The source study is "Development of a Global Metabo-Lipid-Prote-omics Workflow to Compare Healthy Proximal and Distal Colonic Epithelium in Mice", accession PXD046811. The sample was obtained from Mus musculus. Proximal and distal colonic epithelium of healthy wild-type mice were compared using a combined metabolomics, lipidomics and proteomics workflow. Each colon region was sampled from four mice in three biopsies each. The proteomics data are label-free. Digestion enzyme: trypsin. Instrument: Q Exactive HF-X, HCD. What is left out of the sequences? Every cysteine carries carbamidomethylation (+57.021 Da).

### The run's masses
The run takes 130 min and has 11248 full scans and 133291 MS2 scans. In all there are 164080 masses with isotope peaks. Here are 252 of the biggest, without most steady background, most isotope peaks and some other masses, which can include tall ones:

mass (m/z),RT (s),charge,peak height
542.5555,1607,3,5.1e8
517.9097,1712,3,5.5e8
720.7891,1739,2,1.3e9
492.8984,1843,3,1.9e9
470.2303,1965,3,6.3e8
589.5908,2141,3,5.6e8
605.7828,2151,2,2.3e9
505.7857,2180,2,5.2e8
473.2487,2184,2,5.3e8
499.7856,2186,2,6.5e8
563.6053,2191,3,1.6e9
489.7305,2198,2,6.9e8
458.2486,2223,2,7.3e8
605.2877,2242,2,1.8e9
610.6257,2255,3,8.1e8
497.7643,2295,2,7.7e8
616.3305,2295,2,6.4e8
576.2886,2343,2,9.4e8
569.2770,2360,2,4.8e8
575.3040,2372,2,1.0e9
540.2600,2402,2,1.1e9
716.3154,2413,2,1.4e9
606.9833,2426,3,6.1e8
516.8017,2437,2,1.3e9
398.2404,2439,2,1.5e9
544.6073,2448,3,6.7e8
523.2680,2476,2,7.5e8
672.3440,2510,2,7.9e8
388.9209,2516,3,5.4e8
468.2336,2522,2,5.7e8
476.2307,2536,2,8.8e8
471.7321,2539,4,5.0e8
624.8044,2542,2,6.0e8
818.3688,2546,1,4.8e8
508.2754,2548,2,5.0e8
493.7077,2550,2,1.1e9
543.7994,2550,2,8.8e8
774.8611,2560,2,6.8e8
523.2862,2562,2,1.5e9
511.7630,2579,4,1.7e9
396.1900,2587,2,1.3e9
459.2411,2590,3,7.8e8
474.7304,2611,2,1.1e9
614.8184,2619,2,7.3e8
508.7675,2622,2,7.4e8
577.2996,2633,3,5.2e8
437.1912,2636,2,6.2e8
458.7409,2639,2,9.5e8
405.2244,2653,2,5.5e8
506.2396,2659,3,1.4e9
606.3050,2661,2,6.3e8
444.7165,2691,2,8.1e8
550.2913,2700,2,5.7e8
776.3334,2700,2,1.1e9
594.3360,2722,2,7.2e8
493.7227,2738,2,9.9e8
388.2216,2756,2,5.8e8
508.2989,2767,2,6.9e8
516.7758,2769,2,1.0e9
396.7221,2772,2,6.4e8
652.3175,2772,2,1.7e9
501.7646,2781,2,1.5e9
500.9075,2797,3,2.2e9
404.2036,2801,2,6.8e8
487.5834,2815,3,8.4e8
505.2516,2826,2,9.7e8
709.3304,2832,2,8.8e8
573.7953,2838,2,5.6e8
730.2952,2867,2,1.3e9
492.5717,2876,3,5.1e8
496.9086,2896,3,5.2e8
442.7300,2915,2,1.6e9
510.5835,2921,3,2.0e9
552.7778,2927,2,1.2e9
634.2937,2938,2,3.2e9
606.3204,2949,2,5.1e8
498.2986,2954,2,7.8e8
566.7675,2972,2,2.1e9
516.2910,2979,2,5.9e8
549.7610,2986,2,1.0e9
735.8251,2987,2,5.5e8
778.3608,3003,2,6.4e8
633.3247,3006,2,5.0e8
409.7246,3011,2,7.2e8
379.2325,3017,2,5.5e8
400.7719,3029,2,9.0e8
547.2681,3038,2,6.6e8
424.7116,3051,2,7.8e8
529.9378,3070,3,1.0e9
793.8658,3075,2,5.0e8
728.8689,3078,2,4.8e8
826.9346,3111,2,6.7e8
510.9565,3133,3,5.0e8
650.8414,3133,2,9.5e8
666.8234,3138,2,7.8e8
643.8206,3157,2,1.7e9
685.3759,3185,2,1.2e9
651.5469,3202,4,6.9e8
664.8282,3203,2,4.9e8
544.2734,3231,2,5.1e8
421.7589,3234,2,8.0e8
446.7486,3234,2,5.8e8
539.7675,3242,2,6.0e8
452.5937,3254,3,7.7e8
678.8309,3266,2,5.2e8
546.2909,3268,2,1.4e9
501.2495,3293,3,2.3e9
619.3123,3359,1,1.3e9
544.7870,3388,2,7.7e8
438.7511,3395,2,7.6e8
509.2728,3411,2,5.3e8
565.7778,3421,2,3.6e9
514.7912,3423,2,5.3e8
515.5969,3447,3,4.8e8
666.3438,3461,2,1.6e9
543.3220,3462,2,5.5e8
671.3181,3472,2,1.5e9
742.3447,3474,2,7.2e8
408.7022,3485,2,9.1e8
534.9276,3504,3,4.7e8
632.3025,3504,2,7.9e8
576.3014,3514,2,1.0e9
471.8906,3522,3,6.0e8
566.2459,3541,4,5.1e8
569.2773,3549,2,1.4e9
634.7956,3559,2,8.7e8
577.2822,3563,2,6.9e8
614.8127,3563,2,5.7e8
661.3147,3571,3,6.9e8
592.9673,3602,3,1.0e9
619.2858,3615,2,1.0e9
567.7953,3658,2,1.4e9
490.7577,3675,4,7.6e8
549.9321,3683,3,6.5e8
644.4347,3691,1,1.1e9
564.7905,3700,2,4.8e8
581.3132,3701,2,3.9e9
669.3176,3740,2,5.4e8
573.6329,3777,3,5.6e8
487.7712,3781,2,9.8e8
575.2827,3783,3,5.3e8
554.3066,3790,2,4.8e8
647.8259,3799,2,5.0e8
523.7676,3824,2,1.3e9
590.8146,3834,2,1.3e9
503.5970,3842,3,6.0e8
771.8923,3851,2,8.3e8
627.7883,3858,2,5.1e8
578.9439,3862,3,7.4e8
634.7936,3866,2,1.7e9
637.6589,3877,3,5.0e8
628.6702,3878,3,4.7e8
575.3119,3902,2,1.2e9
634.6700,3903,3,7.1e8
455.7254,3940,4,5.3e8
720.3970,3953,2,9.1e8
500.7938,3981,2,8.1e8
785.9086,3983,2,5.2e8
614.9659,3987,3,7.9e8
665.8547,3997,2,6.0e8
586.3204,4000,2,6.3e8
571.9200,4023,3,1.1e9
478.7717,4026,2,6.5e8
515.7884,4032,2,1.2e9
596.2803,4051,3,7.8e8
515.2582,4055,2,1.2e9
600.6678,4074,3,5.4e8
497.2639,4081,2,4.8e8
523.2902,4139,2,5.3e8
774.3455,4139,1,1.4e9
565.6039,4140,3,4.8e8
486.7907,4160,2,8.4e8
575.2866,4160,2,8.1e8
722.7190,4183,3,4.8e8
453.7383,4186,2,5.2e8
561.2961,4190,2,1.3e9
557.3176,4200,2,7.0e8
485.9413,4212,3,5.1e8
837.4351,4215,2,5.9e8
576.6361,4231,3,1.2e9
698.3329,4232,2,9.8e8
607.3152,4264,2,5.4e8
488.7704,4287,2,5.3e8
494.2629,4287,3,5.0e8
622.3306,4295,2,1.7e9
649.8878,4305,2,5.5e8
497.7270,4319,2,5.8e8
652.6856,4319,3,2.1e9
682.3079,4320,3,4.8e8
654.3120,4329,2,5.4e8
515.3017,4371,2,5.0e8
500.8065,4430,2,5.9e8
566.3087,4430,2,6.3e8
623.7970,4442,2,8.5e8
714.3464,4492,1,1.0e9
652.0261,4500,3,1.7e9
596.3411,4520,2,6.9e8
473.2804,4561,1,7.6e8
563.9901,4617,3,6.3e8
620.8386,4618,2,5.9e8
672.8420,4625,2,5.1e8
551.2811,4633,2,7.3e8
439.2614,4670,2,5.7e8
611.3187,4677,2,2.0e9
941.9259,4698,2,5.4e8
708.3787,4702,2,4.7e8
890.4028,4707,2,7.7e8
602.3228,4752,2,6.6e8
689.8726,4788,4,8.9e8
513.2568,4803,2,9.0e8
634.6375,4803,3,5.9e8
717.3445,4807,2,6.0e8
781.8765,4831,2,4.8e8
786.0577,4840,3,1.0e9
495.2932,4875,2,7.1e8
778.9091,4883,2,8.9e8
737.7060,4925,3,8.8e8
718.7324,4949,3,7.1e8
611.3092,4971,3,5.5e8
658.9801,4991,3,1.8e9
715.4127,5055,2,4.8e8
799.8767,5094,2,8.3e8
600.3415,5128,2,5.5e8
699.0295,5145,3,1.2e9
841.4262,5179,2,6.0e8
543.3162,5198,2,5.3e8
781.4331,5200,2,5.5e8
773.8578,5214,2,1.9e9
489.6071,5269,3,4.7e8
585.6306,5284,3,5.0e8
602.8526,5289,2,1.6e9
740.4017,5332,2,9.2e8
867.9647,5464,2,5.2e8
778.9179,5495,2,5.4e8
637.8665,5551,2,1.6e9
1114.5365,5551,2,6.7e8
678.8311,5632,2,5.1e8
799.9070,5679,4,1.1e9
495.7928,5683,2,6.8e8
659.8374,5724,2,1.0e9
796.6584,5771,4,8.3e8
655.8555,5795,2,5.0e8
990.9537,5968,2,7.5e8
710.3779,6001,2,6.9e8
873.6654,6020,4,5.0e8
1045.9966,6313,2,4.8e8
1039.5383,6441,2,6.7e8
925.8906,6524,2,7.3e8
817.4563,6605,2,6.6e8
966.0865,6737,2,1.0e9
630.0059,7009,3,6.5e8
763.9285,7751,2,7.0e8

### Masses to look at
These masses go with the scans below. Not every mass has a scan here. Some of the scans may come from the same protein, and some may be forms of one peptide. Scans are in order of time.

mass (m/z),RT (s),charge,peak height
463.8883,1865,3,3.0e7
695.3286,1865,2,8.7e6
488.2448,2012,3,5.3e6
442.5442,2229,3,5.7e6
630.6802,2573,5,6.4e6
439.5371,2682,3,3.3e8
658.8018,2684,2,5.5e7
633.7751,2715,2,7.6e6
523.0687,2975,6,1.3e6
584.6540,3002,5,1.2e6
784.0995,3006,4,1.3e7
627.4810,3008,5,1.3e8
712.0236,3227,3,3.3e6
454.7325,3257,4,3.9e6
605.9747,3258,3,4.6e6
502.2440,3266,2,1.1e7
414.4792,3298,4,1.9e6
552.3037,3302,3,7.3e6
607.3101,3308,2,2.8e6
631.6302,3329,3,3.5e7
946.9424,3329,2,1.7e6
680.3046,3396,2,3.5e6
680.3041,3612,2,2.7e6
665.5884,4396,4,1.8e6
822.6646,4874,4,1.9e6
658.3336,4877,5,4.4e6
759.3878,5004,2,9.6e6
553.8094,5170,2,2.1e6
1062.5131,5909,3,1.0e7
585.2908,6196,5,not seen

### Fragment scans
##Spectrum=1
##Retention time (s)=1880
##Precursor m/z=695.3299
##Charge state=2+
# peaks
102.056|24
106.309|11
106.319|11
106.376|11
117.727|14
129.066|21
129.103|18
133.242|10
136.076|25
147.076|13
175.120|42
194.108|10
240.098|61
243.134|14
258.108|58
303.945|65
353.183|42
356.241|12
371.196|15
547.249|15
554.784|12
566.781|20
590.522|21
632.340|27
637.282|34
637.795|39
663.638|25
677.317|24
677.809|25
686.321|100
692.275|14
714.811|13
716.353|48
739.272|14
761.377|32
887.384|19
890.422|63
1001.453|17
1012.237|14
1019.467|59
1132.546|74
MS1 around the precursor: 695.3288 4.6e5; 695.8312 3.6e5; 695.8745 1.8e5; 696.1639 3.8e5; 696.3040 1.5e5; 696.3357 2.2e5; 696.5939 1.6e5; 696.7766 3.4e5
First choice: EQLEEEEEAKR
How sure: high, 99%
Source protein: Myosin-9 (Myh9, Q8VDD5)
Assigned peaks:
686.321  p-H2O++
1132.546  y9+
890.422  y7+
240.098  b2-H2O+
1019.467  y8+
258.108  b2+
353.183  b3-H2O+
175.120  y1+
761.377  y6+
632.340  y5+
102.056  a1+
566.781  y9++
1001.453  y8-H2O+
371.196  b3+
243.134  int(LE)
356.241  y3-H2O+

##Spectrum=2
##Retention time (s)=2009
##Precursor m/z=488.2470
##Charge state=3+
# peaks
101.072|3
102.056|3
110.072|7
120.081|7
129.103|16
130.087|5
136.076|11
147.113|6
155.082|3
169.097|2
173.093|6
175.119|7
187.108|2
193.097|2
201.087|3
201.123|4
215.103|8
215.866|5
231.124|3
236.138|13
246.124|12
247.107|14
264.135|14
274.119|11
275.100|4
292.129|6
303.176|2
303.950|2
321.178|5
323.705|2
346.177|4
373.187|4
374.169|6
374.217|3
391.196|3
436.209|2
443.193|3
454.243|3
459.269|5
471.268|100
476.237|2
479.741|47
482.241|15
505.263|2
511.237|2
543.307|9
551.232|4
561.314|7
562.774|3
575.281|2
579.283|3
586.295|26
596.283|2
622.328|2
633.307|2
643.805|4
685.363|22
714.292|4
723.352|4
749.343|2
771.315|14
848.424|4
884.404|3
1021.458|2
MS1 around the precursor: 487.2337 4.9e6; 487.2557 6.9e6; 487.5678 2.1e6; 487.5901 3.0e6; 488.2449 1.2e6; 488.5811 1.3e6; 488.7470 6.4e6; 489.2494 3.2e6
First choice: EAIKHIGYDDSSK
How sure: high, 99%
Source protein: S-adenosylmethionine synthase isoform type-2 (Mat2a, Q3THS6)
Assigned peaks:
129.103  y1-H2O+
482.241  p-H2O+++
771.315  y7+
136.076  imm(Y)
561.314  b5-H2O+
110.072  imm(H)
173.093  a2+
147.113  y1+
321.178  y3+
130.087  y1-NH3+
714.292  y6+
551.232  y5+
102.056  a1+
562.774  b10-H2O++
201.087  b2+
884.404  y8+
511.237  y9++
436.209  y4+
505.263  b9-H2O++
1021.458  y9+
575.281  y10++
Likely also present: QYVDPAQR (2+), giving y1+ 175.119, b2+ 292.129, y2+ 303.176, y3+ 374.217, b3+ 391.196, y4+ 471.268, y5+ 586.295, y6+ 685.363, y7+ 848.424

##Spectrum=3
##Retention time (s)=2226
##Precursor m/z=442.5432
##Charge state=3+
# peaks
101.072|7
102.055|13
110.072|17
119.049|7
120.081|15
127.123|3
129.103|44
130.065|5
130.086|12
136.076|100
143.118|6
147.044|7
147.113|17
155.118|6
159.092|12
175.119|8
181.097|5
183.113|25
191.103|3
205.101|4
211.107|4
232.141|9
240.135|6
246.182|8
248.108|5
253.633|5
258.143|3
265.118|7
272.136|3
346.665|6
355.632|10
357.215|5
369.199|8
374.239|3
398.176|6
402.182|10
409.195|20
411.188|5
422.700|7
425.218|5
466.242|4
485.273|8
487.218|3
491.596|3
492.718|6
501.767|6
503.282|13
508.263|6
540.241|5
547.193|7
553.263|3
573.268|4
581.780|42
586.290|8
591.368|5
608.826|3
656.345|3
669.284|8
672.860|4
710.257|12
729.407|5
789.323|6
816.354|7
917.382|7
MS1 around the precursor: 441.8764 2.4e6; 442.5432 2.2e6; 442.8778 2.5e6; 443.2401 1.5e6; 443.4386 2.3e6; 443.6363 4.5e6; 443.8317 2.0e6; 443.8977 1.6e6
First choice: YCRDDIEQVK
How sure: high, 99%
Source protein: Integrin beta-3 (Itgb3, O54890)
Assigned peaks:
136.076  imm(Y)
129.103  y1-H2O+
581.780  y9++
147.113  y1+
503.282  y4+
102.055  imm(E)
710.257  b5+
130.086  y1-NH3+
355.632  b5++
246.182  y2+
485.273  y4-H2O+
547.193  int(CRDD)
101.072  imm(Q)
501.767  y8++
357.215  y3-NH3+
573.268  y9-NH3++
374.239  y3+

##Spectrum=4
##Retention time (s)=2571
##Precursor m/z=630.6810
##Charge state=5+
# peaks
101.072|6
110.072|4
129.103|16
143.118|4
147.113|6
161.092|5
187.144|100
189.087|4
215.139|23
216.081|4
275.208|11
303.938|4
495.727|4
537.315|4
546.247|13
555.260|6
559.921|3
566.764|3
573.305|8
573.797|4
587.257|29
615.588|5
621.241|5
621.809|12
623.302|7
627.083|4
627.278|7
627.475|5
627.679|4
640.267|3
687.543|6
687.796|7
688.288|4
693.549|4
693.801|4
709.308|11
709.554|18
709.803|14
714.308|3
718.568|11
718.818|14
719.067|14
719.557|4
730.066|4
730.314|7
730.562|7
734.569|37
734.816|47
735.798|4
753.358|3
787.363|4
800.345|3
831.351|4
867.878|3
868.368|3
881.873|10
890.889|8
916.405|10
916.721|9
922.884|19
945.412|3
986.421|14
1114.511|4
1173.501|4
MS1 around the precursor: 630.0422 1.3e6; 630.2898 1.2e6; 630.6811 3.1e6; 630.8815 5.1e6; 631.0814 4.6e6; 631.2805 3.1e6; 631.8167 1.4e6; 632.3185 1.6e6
First choice: TLTSGGHAEHEGKPYCNHPCYSAM[+15.9949]FGPK
How sure: fairly high, 90%
Source protein: Cysteine-rich protein 1 (Crip1, P63254)
Assigned peaks:
187.144  a2+
587.257  y10++
215.139  b2+
922.884  y15++
129.103  y1-H2O+
627.278  p-NH3^5
147.113  y1+
555.260  y10-CH4SO++
615.588  y15+++
627.475  p-NH3^5 iso1
627.679  p-NH3^5 iso2
110.072  imm(H)
1173.501  y10+
627.083  p-H2O^5
945.412  y25+++
753.358  y7+

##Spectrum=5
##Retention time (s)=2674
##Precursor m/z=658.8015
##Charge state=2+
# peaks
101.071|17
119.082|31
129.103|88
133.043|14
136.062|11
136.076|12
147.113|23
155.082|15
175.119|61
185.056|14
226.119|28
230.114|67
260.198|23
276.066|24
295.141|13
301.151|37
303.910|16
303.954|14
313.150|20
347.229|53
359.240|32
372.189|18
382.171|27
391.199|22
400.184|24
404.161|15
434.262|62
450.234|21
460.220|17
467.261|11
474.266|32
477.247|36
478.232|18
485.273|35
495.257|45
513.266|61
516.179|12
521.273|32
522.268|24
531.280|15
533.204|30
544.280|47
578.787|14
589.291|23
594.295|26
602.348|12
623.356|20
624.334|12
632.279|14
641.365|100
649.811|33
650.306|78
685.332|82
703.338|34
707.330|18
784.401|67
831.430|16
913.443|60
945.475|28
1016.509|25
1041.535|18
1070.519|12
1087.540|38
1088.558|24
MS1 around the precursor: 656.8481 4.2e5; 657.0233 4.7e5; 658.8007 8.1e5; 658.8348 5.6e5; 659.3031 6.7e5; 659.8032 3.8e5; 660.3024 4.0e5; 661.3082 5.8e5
First choice: CDKEVYFAER
How sure: high, 99%
Source protein: Cysteine-rich protein 1 (Crip1, P63254)
Assigned peaks:
685.332  y5+
784.401  y6+
175.119  y1+
913.443  y7+
521.273  y8++
533.204  b4+
522.268  y4+
276.066  b2+
1041.535  y8+
404.161  b3+
133.043  a1+
578.787  y9++
136.076  imm(Y)
516.179  b4-NH3+

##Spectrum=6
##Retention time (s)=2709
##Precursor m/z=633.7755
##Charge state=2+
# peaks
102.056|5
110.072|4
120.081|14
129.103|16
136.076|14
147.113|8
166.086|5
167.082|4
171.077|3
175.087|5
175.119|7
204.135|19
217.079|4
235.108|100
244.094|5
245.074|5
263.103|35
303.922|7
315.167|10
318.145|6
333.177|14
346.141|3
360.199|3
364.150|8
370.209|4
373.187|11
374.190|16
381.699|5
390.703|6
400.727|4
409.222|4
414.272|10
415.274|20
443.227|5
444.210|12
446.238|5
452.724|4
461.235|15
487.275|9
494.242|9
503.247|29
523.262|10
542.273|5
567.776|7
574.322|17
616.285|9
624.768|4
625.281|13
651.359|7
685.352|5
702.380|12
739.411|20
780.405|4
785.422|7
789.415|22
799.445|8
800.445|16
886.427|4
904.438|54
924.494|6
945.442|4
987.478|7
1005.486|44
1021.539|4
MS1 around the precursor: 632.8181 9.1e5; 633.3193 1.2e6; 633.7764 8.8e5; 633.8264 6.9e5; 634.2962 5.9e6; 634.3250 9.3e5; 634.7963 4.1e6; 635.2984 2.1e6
First choice: [-17.0265]-QMEDEKNSFR
How sure: fairly high, 90%
Source protein: Myosin-9 (Myh9, Q8VDD5)
Assigned peaks:
120.081  imm(F)
523.262  y4+
651.359  y5+
175.119  y1+
390.703  y6++
381.699  y6-H2O++
102.056  imm(E)
409.222  y3+
624.768  p-H2O++
780.405  y6+
Likely also present: DFTDSQLQEGK (2+), giving y1+ 147.113, y2+ 204.135, b2+ 263.103, y3+ 333.177, b3+ 364.150, y4+ 461.235, y5+ 574.322, y6+ 702.380, y7+ 789.415, y8+ 904.438, y9+ 1005.486

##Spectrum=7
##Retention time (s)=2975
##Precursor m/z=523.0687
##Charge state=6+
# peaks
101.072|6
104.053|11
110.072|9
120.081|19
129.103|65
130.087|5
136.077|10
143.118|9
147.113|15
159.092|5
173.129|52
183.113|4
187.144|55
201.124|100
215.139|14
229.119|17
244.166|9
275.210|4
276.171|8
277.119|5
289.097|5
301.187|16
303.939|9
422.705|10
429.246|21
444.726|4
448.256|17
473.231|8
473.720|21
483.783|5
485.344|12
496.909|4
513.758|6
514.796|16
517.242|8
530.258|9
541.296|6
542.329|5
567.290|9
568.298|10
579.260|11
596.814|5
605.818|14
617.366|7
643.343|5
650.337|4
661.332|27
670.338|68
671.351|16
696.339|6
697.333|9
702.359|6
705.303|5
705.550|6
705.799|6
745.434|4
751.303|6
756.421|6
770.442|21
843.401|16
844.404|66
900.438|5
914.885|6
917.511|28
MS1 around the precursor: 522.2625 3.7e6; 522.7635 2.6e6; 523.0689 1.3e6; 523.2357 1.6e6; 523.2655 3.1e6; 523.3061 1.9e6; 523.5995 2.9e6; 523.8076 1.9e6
Relative to scan 4, the neutral mass is about 16.00 Da lighter. Shared peaks include scan 4's b2+ and y1+. Shifted by that mass, divided by the ion's charge: scan 4's y10++ to 579.260, y15++ to 914.885.
First choice: TLTSGGHAEHEGKPYCNHPCYSAMFGPK
How sure: fairly high, 90%
Source protein: Cysteine-rich protein 1 (Crip1, P63254)
Assigned peaks:
129.103  y1-H2O+
187.144  a2+
120.081  imm(F)
448.256  y4+
301.187  y3+
147.113  y1+
215.139  b2+
579.260  y10++
104.053  imm(M)
136.077  imm(Y)
244.166  y2+
110.072  imm(H)
914.885  y15++
130.087  y1-NH3+
900.438  y8+
650.337  y6+
Likely also present: KFVEIPGQK (2+), giving b2+ 276.171, y4+ 429.246, y5+ 542.329, b5+ 617.366, y7+ 770.442, y8+ 917.511

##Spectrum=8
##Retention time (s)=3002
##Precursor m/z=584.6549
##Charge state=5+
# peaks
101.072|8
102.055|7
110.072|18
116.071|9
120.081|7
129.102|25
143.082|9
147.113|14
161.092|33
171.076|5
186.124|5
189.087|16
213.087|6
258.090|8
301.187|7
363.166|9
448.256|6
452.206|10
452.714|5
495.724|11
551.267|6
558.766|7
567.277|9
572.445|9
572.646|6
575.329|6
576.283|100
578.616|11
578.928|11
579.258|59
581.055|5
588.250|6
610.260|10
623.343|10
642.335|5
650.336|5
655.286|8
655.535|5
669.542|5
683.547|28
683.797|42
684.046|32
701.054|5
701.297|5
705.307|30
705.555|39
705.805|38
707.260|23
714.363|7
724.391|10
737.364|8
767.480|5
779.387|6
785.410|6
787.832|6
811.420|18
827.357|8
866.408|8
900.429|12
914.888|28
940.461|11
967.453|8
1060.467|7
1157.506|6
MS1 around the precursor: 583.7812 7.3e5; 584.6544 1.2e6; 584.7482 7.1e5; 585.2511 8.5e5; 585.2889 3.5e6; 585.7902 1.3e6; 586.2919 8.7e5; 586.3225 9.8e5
Relative to scan 7, the neutral mass is about 214.13 Da lighter. Shared peaks include that scan's y1+, y3+, y4+, y6+, y8+, y10++ and y15++.
First choice: TSGGHAEHEGKPYCNHPCYSAMFGPK
How sure: fairly high, 90%
Source protein: Cysteine-rich protein 1 (Crip1, P63254)
Assigned peaks:
579.258  y10++
161.092  a2+
914.888  y15++
129.102  y1-H2O+
110.072  imm(H)
189.087  b2+
147.113  y1+
900.429  y8+
610.260  y15+++
737.364  y7+
827.357  y21+++
120.081  imm(F)
102.055  imm(E)
1060.467  y9+
301.187  y3+
448.256  y4+
1157.506  y10+
588.250  b16+++
581.055  p-H2O^5
171.076  b2-H2O+
650.336  y6+

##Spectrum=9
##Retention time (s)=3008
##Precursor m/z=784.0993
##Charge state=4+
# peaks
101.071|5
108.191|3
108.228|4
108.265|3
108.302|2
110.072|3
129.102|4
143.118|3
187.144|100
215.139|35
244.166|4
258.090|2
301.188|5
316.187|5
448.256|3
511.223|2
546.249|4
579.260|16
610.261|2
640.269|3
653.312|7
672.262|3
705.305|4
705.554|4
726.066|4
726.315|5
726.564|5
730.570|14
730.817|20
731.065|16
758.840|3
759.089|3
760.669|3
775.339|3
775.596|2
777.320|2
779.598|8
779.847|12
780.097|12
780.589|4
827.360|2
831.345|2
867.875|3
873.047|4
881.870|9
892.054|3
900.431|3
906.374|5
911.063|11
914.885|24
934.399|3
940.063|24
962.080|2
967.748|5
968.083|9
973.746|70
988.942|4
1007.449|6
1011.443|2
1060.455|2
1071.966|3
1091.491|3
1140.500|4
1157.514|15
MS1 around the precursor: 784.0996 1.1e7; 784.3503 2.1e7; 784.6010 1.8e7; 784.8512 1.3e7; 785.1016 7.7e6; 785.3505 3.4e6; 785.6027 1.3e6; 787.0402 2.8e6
Same neutral mass as scan 7, at another charge. Shared peaks include that scan's b2+, y2+, y3+, y4+, y8+, y10++ and y15++.
First choice: TLTSGGHAEHEGKPYCNHPCYSAMFGPK
How sure: high, 99%
Source protein: Cysteine-rich protein 1 (Crip1, P63254)
Assigned peaks:
187.144  a2+
973.746  y26+++
215.139  b2+
914.885  y15++
940.063  y25+++
730.817  y26++++ iso1
731.065  y26++++ iso2
579.260  y10++
1157.514  y10+
730.570  y26++++
780.097  p-NH3++++ iso1
779.847  p-NH3++++
911.063  y24+++
779.598  p-H2O++++
653.312  b13++
1007.449  y17++
316.187  b3+
301.188  y3+
906.374  y15-NH3++
988.942  b18++
873.047  y22+++
1140.500  y19++
129.102  y1-H2O+
705.554  y25++++ iso1
705.305  y25++++
244.166  y2+
759.089  y27++++ iso1
892.054  y23+++
758.840  y27++++
900.431  y8+
672.262  int(PYCNH)
110.072  imm(H)
1071.966  y18++
760.669  y19+++
448.256  y4+
1060.455  y9+
827.360  y21+++
610.261  y15+++
1011.443  y27+++
258.090  int(PC)

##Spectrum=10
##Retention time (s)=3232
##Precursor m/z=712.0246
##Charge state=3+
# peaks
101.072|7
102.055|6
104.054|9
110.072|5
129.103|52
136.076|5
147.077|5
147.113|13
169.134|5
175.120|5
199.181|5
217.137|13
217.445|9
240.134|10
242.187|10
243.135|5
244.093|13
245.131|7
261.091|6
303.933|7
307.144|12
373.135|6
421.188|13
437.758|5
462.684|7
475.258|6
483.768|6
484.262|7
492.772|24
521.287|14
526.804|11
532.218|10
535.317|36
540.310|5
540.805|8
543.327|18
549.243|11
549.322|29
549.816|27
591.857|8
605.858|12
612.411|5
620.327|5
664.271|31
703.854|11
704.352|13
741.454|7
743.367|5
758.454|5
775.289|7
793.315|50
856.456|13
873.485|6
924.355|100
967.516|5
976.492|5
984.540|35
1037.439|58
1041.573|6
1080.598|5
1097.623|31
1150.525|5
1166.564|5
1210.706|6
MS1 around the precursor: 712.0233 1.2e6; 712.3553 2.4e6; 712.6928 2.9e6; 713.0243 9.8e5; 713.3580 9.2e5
First choice: LKKLEEDQIIMEDQNCK
How sure: high, 99%
Source protein: Myosin-9 (Myh9, Q8VDD5)
Assigned peaks:
924.355  y7+
1037.439  y8+
129.103  y1-H2O+
793.315  y6+
984.540  b8+
664.271  y5+
1097.623  b9+
549.322  b9++
492.772  b8++
421.188  y3+
217.137  int(IM-CO)
147.113  y1+
244.093  int(DQ)
307.144  y2+
605.858  b10++
549.243  y4+
532.218  y4-NH3+
242.187  b2+
104.054  imm(M)
540.805  b9-NH3++
484.262  b8-NH3++
245.131  int(IM)
101.072  imm(Q)
741.454  b6+
462.684  y7++
102.055  imm(E)
483.768  b8-H2O++
1210.706  b10+
261.091  int(ME)
373.135  int(EDQ)
612.411  b5+
1150.525  y9+
540.310  b9-H2O++
243.135  int(LE)
1080.598  b9-NH3+
967.516  b8-NH3+

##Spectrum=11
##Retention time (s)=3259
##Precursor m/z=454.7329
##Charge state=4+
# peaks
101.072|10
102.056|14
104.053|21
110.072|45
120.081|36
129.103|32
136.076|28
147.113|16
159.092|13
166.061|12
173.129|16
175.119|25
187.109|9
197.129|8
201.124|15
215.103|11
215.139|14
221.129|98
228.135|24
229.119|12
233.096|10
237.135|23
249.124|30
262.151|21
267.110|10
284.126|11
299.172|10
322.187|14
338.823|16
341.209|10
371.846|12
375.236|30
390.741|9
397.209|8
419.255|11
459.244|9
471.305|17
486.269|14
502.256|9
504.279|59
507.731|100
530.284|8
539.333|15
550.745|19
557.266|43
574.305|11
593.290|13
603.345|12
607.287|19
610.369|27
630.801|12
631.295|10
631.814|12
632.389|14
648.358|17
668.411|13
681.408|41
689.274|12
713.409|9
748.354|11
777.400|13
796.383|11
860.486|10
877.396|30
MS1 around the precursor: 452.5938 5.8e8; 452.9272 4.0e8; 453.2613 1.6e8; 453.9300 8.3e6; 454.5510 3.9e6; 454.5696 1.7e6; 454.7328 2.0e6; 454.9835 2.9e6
First choice: YCHEVKPGEIVEISR
How sure: high, 99%
Source protein: Amidophosphoribosyltransferase (Ppat, Q8CIH9)
Assigned peaks:
504.279  y4+
110.072  imm(H)
375.236  y3+
136.076  imm(Y)
175.119  y1+
262.151  y2+
550.745  b9++
607.287  b10++
486.269  y4-H2O+
102.056  imm(E)
603.345  y5+
689.274  b5+
284.126  int(PGE)
397.209  int(PGEI)

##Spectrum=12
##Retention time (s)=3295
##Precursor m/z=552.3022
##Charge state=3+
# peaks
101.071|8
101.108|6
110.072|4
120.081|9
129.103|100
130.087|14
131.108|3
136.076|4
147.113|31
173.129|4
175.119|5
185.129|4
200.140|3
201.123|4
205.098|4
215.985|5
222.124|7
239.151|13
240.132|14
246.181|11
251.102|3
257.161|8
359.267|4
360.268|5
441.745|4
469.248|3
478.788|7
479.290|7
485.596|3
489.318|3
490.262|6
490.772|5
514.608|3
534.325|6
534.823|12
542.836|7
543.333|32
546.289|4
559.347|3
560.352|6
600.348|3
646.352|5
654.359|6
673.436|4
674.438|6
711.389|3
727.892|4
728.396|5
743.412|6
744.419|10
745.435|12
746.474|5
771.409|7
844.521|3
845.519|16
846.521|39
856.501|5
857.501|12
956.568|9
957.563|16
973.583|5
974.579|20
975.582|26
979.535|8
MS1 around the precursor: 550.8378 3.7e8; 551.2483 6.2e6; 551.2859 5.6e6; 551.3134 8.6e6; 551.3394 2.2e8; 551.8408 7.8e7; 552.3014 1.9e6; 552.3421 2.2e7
First choice: ISFAKEPHVEQITR
How sure: fairly high, 90%
Source protein: Peroxynitrite isomerase THAP4 (Thap4, Q6P3Z3)
Assigned peaks:
120.081  imm(F)
101.071  imm(Q)
979.535  y8+
771.409  y13++
101.108  imm(K)
654.359  y11++
646.352  y5+
728.396  y6-NH3+
175.119  y1+
441.745  y7++
201.123  b2+
173.129  a2+
110.072  imm(H)
727.892  y12++
514.608  y13+++
485.596  y12+++

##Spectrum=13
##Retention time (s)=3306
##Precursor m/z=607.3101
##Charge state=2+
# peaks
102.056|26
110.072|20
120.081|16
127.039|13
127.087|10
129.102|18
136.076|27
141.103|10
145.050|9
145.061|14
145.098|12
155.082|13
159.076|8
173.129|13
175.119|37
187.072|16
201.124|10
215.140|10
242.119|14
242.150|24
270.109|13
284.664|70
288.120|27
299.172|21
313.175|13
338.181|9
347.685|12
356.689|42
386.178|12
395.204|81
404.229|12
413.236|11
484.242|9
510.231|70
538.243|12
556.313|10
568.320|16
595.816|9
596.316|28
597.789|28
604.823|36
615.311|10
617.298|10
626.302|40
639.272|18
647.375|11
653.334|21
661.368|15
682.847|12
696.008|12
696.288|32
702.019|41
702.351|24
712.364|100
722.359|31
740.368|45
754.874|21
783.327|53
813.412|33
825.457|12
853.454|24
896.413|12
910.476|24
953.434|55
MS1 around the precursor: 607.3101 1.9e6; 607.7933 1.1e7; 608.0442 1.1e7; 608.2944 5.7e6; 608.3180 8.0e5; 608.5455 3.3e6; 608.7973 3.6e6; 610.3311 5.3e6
First choice: ADTLTPPEVDR
How sure: high, 99%
Source protein: Septin-4 (Septin4, P28661)
Assigned peaks:
712.364  y6+
356.689  y6++
175.119  y1+
813.412  y7+
288.120  b3+
102.056  imm(E)
187.072  b2+
270.109  b3-H2O+
615.311  y5+
484.242  b5-H2O+
159.076  a2+

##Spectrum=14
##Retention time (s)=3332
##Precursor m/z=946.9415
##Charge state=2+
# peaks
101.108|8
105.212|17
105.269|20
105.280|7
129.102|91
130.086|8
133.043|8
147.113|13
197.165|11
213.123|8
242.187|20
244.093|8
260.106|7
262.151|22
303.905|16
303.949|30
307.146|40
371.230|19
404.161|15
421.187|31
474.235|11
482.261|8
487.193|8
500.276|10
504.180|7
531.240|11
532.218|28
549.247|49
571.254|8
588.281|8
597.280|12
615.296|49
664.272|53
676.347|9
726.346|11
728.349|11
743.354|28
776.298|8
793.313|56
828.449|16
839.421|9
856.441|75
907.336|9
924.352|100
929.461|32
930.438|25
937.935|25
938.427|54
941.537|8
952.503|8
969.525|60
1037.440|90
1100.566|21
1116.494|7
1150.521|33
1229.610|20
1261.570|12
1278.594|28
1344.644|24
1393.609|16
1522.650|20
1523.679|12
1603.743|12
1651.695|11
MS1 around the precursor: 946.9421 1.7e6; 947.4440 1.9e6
Relative to scan 10, this peptide measures about 241.18 Da lighter. Shared peaks include that scan's y2+, y3+, y4+, y5+, y6+, y7+, y8+ and y9+. Moved by the same mass: that scan's b5+ to 371.230 (b3+ here), b6+ to 500.276 (b4+ here), b8+ to 743.354 (b6+ here), b9+ to 856.441 (b7+ here), b10+ to 969.525 (b8+ here).
First choice: KLEEDQIIMEDQNCK
How sure: high, 99%
Source protein: Myosin-9 (Myh9, Q8VDD5)
Assigned peaks:
924.352  y7+
129.102  y1-H2O+
1037.440  y8+
856.441  b7+
969.525  b8+
793.313  y6+
938.427  p-NH3++
664.272  y5+
615.296  b5+
549.247  y4+
307.146  y2+
1150.521  y9+
421.187  y3+
743.354  b6+
532.218  y4-NH3+
1278.594  y10+
937.935  p-H2O++
1344.644  b11+
1100.566  b9+
1229.610  b10+
1522.650  y12+
242.187  b2+
371.230  b3+
1393.609  y11+
828.449  a7+
404.161  y3-NH3+
147.113  y1+
1651.695  y13+
500.276  b4+
839.421  b7-NH3+
907.336  y7-NH3+
941.537  a8+
130.086  y1-NH3+
952.503  b8-NH3+
482.261  b4-H2O+
244.093  int(DQ)
101.108  a1+
133.043  imm(C(cam))
504.180  int(MEDQ)

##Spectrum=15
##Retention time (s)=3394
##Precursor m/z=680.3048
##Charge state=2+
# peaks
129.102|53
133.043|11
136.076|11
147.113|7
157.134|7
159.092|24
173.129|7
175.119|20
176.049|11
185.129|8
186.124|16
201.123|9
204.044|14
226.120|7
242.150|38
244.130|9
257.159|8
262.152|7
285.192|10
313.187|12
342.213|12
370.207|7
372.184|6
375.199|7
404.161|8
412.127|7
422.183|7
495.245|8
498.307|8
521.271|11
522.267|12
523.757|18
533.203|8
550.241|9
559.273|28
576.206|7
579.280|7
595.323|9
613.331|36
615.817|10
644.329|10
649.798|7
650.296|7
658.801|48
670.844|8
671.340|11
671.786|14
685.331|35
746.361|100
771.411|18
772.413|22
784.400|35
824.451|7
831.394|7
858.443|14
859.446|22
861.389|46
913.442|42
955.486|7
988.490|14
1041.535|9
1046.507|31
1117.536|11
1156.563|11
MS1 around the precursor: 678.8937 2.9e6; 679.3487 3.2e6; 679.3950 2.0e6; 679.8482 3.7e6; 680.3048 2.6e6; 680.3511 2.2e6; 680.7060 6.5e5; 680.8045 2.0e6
Against scan 5, this peptide measures about 43.01 Da heavier. Recurring here: that scan's y1+, y4+, y5+, y6+, y7+, y8+ and y8++. Shifted by that mass: scan 5's b4+ to 576.206.
First choice: [+43.0058]-CDKEVYFAER
How sure: fairly high, 90%
Source protein: Cysteine-rich protein 1 (Crip1, P63254)
Assigned peaks:
913.442  y7+
784.400  y6+
685.331  y5+
175.119  y1+
204.044  b1+
671.786  p-NH3++
522.267  y4+
521.271  y8++
133.043  imm(C(cam))
136.076  imm(Y)
1156.563  y9+
176.049  a1+
1041.535  y8+
375.199  y3+
576.206  b4+

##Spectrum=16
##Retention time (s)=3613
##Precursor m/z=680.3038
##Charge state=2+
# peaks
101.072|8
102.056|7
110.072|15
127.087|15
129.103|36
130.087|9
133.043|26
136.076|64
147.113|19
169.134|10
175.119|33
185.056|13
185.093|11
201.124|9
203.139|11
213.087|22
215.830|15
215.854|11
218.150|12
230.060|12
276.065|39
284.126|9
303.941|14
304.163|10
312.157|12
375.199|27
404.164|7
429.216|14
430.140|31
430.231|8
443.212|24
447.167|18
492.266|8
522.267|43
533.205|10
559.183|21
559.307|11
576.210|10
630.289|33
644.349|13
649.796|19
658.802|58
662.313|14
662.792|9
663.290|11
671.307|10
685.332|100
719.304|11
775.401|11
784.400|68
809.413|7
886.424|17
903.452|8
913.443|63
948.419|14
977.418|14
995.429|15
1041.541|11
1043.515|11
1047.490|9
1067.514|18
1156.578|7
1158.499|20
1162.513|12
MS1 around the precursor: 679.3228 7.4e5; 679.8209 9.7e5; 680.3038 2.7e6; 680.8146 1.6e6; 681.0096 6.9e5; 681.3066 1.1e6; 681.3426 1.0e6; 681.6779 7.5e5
Same precursor as scan 15, but 4 min later. A modification may sit on another residue here, which would move the fragments between the two sites. Recurring here: scan 15's b4+, y1+, y3+, y4+, y5+, y6+ and y7+.
First choice: CDK[+43.0058]EVYFAER
How sure: medium, 70%
Other possibilities: [+43.0058]-CDKEVYFAER, very low, 15%
The fragments leave the site open.
Source protein: Cysteine-rich protein 1 (Crip1, P63254)
Assigned peaks for the leading candidate:
685.332  y5+
784.400  y6+
136.076  imm(Y)
913.443  y7+
522.267  y4+
276.065  b2+
175.119  y1+
430.140  b3-NH3+
375.199  y3+
133.043  a1+
559.183  b4-NH3+
1067.514  y8-NH3+
447.167  b3+
304.163  y2+
576.210  b4+
102.056  imm(E)

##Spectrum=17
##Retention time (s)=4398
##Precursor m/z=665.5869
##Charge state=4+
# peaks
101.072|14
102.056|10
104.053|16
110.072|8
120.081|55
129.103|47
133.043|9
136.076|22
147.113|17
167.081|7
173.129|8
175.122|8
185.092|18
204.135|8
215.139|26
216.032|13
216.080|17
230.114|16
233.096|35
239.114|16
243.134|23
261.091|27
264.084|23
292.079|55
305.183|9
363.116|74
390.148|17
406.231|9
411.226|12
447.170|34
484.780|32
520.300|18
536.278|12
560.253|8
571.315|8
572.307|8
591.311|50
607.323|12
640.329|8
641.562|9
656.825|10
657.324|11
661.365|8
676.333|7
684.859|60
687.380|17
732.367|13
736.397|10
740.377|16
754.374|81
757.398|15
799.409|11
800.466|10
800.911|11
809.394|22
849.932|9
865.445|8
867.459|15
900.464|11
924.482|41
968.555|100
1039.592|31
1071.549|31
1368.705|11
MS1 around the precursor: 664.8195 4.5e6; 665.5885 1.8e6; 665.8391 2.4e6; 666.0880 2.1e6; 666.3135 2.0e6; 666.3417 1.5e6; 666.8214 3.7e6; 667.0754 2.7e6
First choice: LEQTVSMATTTQPMTQHLHITYK
How sure: fairly high, 90%
Source protein: Peroxynitrite isomerase THAP4 (Thap4, Q6P3Z3)
Assigned peaks:
684.859  y11++
129.103  y1-H2O+
215.139  a2+
243.134  b2+
136.076  imm(Y)
147.113  y1+
104.053  imm(M)
740.377  y12-NH3++
101.072  imm(Q)
411.226  y3+
900.464  y15++
1368.705  y11+
799.409  y13++
102.056  imm(E)
849.932  y14++
110.072  imm(H)
661.365  y5+
571.315  b5+
640.329  b6-H2O+
676.333  y11-NH3++

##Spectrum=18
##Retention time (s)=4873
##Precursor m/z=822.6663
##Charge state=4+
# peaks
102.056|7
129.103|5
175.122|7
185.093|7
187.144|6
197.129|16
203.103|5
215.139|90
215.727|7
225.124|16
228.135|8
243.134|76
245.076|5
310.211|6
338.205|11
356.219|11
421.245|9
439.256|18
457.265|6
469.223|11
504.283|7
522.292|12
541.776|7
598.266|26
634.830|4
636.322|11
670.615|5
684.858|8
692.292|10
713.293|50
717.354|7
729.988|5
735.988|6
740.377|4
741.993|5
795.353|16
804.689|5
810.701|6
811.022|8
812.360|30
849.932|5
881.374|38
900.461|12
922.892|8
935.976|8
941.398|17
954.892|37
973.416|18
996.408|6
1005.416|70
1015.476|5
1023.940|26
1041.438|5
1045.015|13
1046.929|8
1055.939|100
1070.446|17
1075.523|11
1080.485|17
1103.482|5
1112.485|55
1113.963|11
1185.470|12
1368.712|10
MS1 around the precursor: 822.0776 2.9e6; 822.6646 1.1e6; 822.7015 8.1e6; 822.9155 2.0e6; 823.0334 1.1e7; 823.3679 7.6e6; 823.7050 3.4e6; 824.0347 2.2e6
Compared with scan 17, the neutral mass is about 628.32 Da heavier. Shared peaks include scan 17's y11+, y11++, y14++ and y15++.
First choice: LNSEGKLEQTVSMATTTQPMTQHLHITYK
How sure: fairly high, 90%
Source protein: Peroxynitrite isomerase THAP4 (Thap4, Q6P3Z3)
Assigned peaks:
1045.015  y18++
900.461  y15++
1368.712  y11+
684.858  y11++
228.135  b2+
935.976  y16++
102.056  imm(E)
541.776  b10-H2O++
129.103  y1-H2O+
849.932  y14++
634.830  b12-H2O++
740.377  y12-NH3++

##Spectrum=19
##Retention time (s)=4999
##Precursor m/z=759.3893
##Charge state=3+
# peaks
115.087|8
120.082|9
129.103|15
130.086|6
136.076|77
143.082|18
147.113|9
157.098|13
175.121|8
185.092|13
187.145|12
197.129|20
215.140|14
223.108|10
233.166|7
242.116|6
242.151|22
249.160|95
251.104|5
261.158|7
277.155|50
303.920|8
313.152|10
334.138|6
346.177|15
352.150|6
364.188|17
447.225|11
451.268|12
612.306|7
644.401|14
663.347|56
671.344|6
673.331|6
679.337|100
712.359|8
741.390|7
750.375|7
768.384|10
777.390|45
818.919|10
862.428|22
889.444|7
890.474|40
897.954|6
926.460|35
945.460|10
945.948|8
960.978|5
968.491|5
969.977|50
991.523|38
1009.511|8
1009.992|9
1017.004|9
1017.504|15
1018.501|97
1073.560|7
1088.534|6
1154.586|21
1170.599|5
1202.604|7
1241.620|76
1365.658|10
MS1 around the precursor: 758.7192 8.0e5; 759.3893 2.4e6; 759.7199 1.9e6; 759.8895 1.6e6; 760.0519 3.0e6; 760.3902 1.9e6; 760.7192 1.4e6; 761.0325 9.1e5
First choice: no peptide assigned

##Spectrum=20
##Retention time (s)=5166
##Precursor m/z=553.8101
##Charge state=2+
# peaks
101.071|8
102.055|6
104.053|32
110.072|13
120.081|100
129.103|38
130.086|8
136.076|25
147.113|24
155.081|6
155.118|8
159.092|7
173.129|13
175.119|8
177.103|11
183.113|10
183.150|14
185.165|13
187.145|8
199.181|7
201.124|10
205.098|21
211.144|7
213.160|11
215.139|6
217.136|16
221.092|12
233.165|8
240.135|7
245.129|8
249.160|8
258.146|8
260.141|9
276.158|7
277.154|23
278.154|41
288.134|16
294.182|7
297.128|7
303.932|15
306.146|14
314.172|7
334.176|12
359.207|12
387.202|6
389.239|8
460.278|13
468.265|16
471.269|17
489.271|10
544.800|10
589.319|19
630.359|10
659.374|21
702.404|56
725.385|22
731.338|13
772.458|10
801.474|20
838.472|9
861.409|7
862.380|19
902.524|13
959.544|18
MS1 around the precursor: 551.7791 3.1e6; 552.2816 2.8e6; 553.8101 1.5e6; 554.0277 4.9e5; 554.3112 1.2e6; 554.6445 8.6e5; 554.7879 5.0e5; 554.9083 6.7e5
First choice: FGTVLEALEK
How sure: high, 99%
Source protein: Coiled-coil and C2 domain-containing protein 1B (Cc2d1b, Q8BRN9)
Assigned peaks:
120.081  imm(F)
702.404  y6+
278.154  a3+
129.103  y1-H2O+
147.113  y1+
205.098  b2+
801.474  y7+
589.319  y5+
959.544  y9+
471.269  y9-H2O++
288.134  b3-H2O+
306.146  b3+
173.129  int(TV-CO)
902.524  y8+
185.165  int(VL-CO)
460.278  y4+
213.160  int(VL)
177.103  a2+
544.800  p-H2O++
201.124  int(TV)
183.113  int(TV-H2O)
130.086  y1-NH3+
389.239  y3+
258.146  y2-H2O+
314.172  int(LEA)
276.158  y2+
387.202  b4-H2O+
102.055  imm(E)

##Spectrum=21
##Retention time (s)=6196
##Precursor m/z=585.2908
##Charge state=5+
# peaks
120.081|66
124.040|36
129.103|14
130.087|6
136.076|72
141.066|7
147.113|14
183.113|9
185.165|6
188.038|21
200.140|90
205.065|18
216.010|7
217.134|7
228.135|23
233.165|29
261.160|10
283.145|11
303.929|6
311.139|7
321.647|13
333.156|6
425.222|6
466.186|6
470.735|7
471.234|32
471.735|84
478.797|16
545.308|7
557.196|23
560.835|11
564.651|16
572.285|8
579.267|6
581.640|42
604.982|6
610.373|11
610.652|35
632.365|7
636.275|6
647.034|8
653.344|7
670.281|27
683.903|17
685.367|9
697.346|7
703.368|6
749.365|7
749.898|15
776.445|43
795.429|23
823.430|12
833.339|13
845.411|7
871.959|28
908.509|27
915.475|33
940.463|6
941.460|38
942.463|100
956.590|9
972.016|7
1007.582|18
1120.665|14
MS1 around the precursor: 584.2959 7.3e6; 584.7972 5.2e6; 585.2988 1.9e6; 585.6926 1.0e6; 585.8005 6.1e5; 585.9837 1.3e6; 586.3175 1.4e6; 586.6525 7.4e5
First choice: VHCCLYFISPFGHGLRPLDVEFMK
How sure: fairly high, 90%
Source protein: Septin-4 (Septin4, P28661)
Assigned peaks:
136.076  imm(Y)
120.081  imm(F)
581.640  y15+++
610.652  y16+++
915.475  y16++
871.959  y15++
670.281  b5+
557.196  b4+
749.898  y13++
147.113  y1+
129.103  y1-H2O+
833.339  b6+
823.430  y14++
972.016  y17++
130.087  y1-NH3+
425.222  y3+
Likely also present: GM[+15.9949]GGAFVLVLYDEIKK (3+), giving b2+ 205.065, y5+ 632.365, b8+ 749.365, y6+ 795.429, y7+ 908.509, y8+ 1007.582, y9+ 1120.665

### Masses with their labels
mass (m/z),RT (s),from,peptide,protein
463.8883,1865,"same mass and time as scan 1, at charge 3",EQLEEEEEAKR,Myh9
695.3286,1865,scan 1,EQLEEEEEAKR,Myh9
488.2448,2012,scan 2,EAIKHIGYDDSSK,Mat2a
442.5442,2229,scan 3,YCRDDIEQVK,Itgb3
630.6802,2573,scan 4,TLTSGGHAEHEGKPYCNHPCYSAM[+15.9949]FGPK,Crip1
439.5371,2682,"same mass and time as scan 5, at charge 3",CDKEVYFAER,Crip1
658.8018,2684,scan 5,CDKEVYFAER,Crip1
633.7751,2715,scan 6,[-17.0265]-QMEDEKNSFR,Myh9
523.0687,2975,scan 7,TLTSGGHAEHEGKPYCNHPCYSAMFGPK,Crip1
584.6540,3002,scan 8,TSGGHAEHEGKPYCNHPCYSAMFGPK,Crip1
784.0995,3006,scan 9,TLTSGGHAEHEGKPYCNHPCYSAMFGPK,Crip1
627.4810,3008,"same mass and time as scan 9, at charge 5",TLTSGGHAEHEGKPYCNHPCYSAMFGPK,Crip1
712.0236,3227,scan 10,LKKLEEDQIIMEDQNCK,Myh9
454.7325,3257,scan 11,YCHEVKPGEIVEISR,Ppat
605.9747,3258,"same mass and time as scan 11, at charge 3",YCHEVKPGEIVEISR,Ppat
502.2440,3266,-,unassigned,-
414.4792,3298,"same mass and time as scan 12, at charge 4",ISFAKEPHVEQITR,Thap4
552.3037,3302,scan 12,ISFAKEPHVEQITR,Thap4
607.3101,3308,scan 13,ADTLTPPEVDR,Septin4
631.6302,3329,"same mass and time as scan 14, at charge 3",KLEEDQIIMEDQNCK,Myh9
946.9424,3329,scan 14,KLEEDQIIMEDQNCK,Myh9
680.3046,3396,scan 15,[+43.0058]-CDKEVYFAER,Crip1
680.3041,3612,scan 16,CDK[+43.0058]EVYFAER (site uncertain),Crip1
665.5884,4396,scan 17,LEQTVSMATTTQPMTQHLHITYK,Thap4
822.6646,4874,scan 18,LNSEGKLEQTVSMATTTQPMTQHLHITYK,Thap4
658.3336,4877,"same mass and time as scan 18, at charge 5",LNSEGKLEQTVSMATTTQPMTQHLHITYK,Thap4
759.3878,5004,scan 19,unassigned,-
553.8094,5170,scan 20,FGTVLEALEK,Cc2d1b
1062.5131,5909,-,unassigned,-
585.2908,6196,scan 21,VHCCLYFISPFGHGLRPLDVEFMK,Septin4

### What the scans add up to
- Scans 1, 6, 10 and 14: 4 peptides of Myosin-9 (Myh9, Q8VDD5). These scans cover residues 973-989 and 1333-1353 of its 1960 residues.
- Scans 4, 5, 7, 8, 9, 15 and 16: 3 peptides of Cysteine-rich protein 1 (Crip1, P63254). These scans cover residues 7-16 and 37-64 of its 77 residues.
- Scans 12, 17 and 18: 3 peptides of Peroxynitrite isomerase THAP4 (Thap4, Q6P3Z3). These scans cover residues 520-533 and 537-565 of its 569 residues.
- Scans 13 and 21: 2 peptides of Septin-4 (Septin4, P28661). These scans cover residues 253-276 and 291-301 of its 478 residues.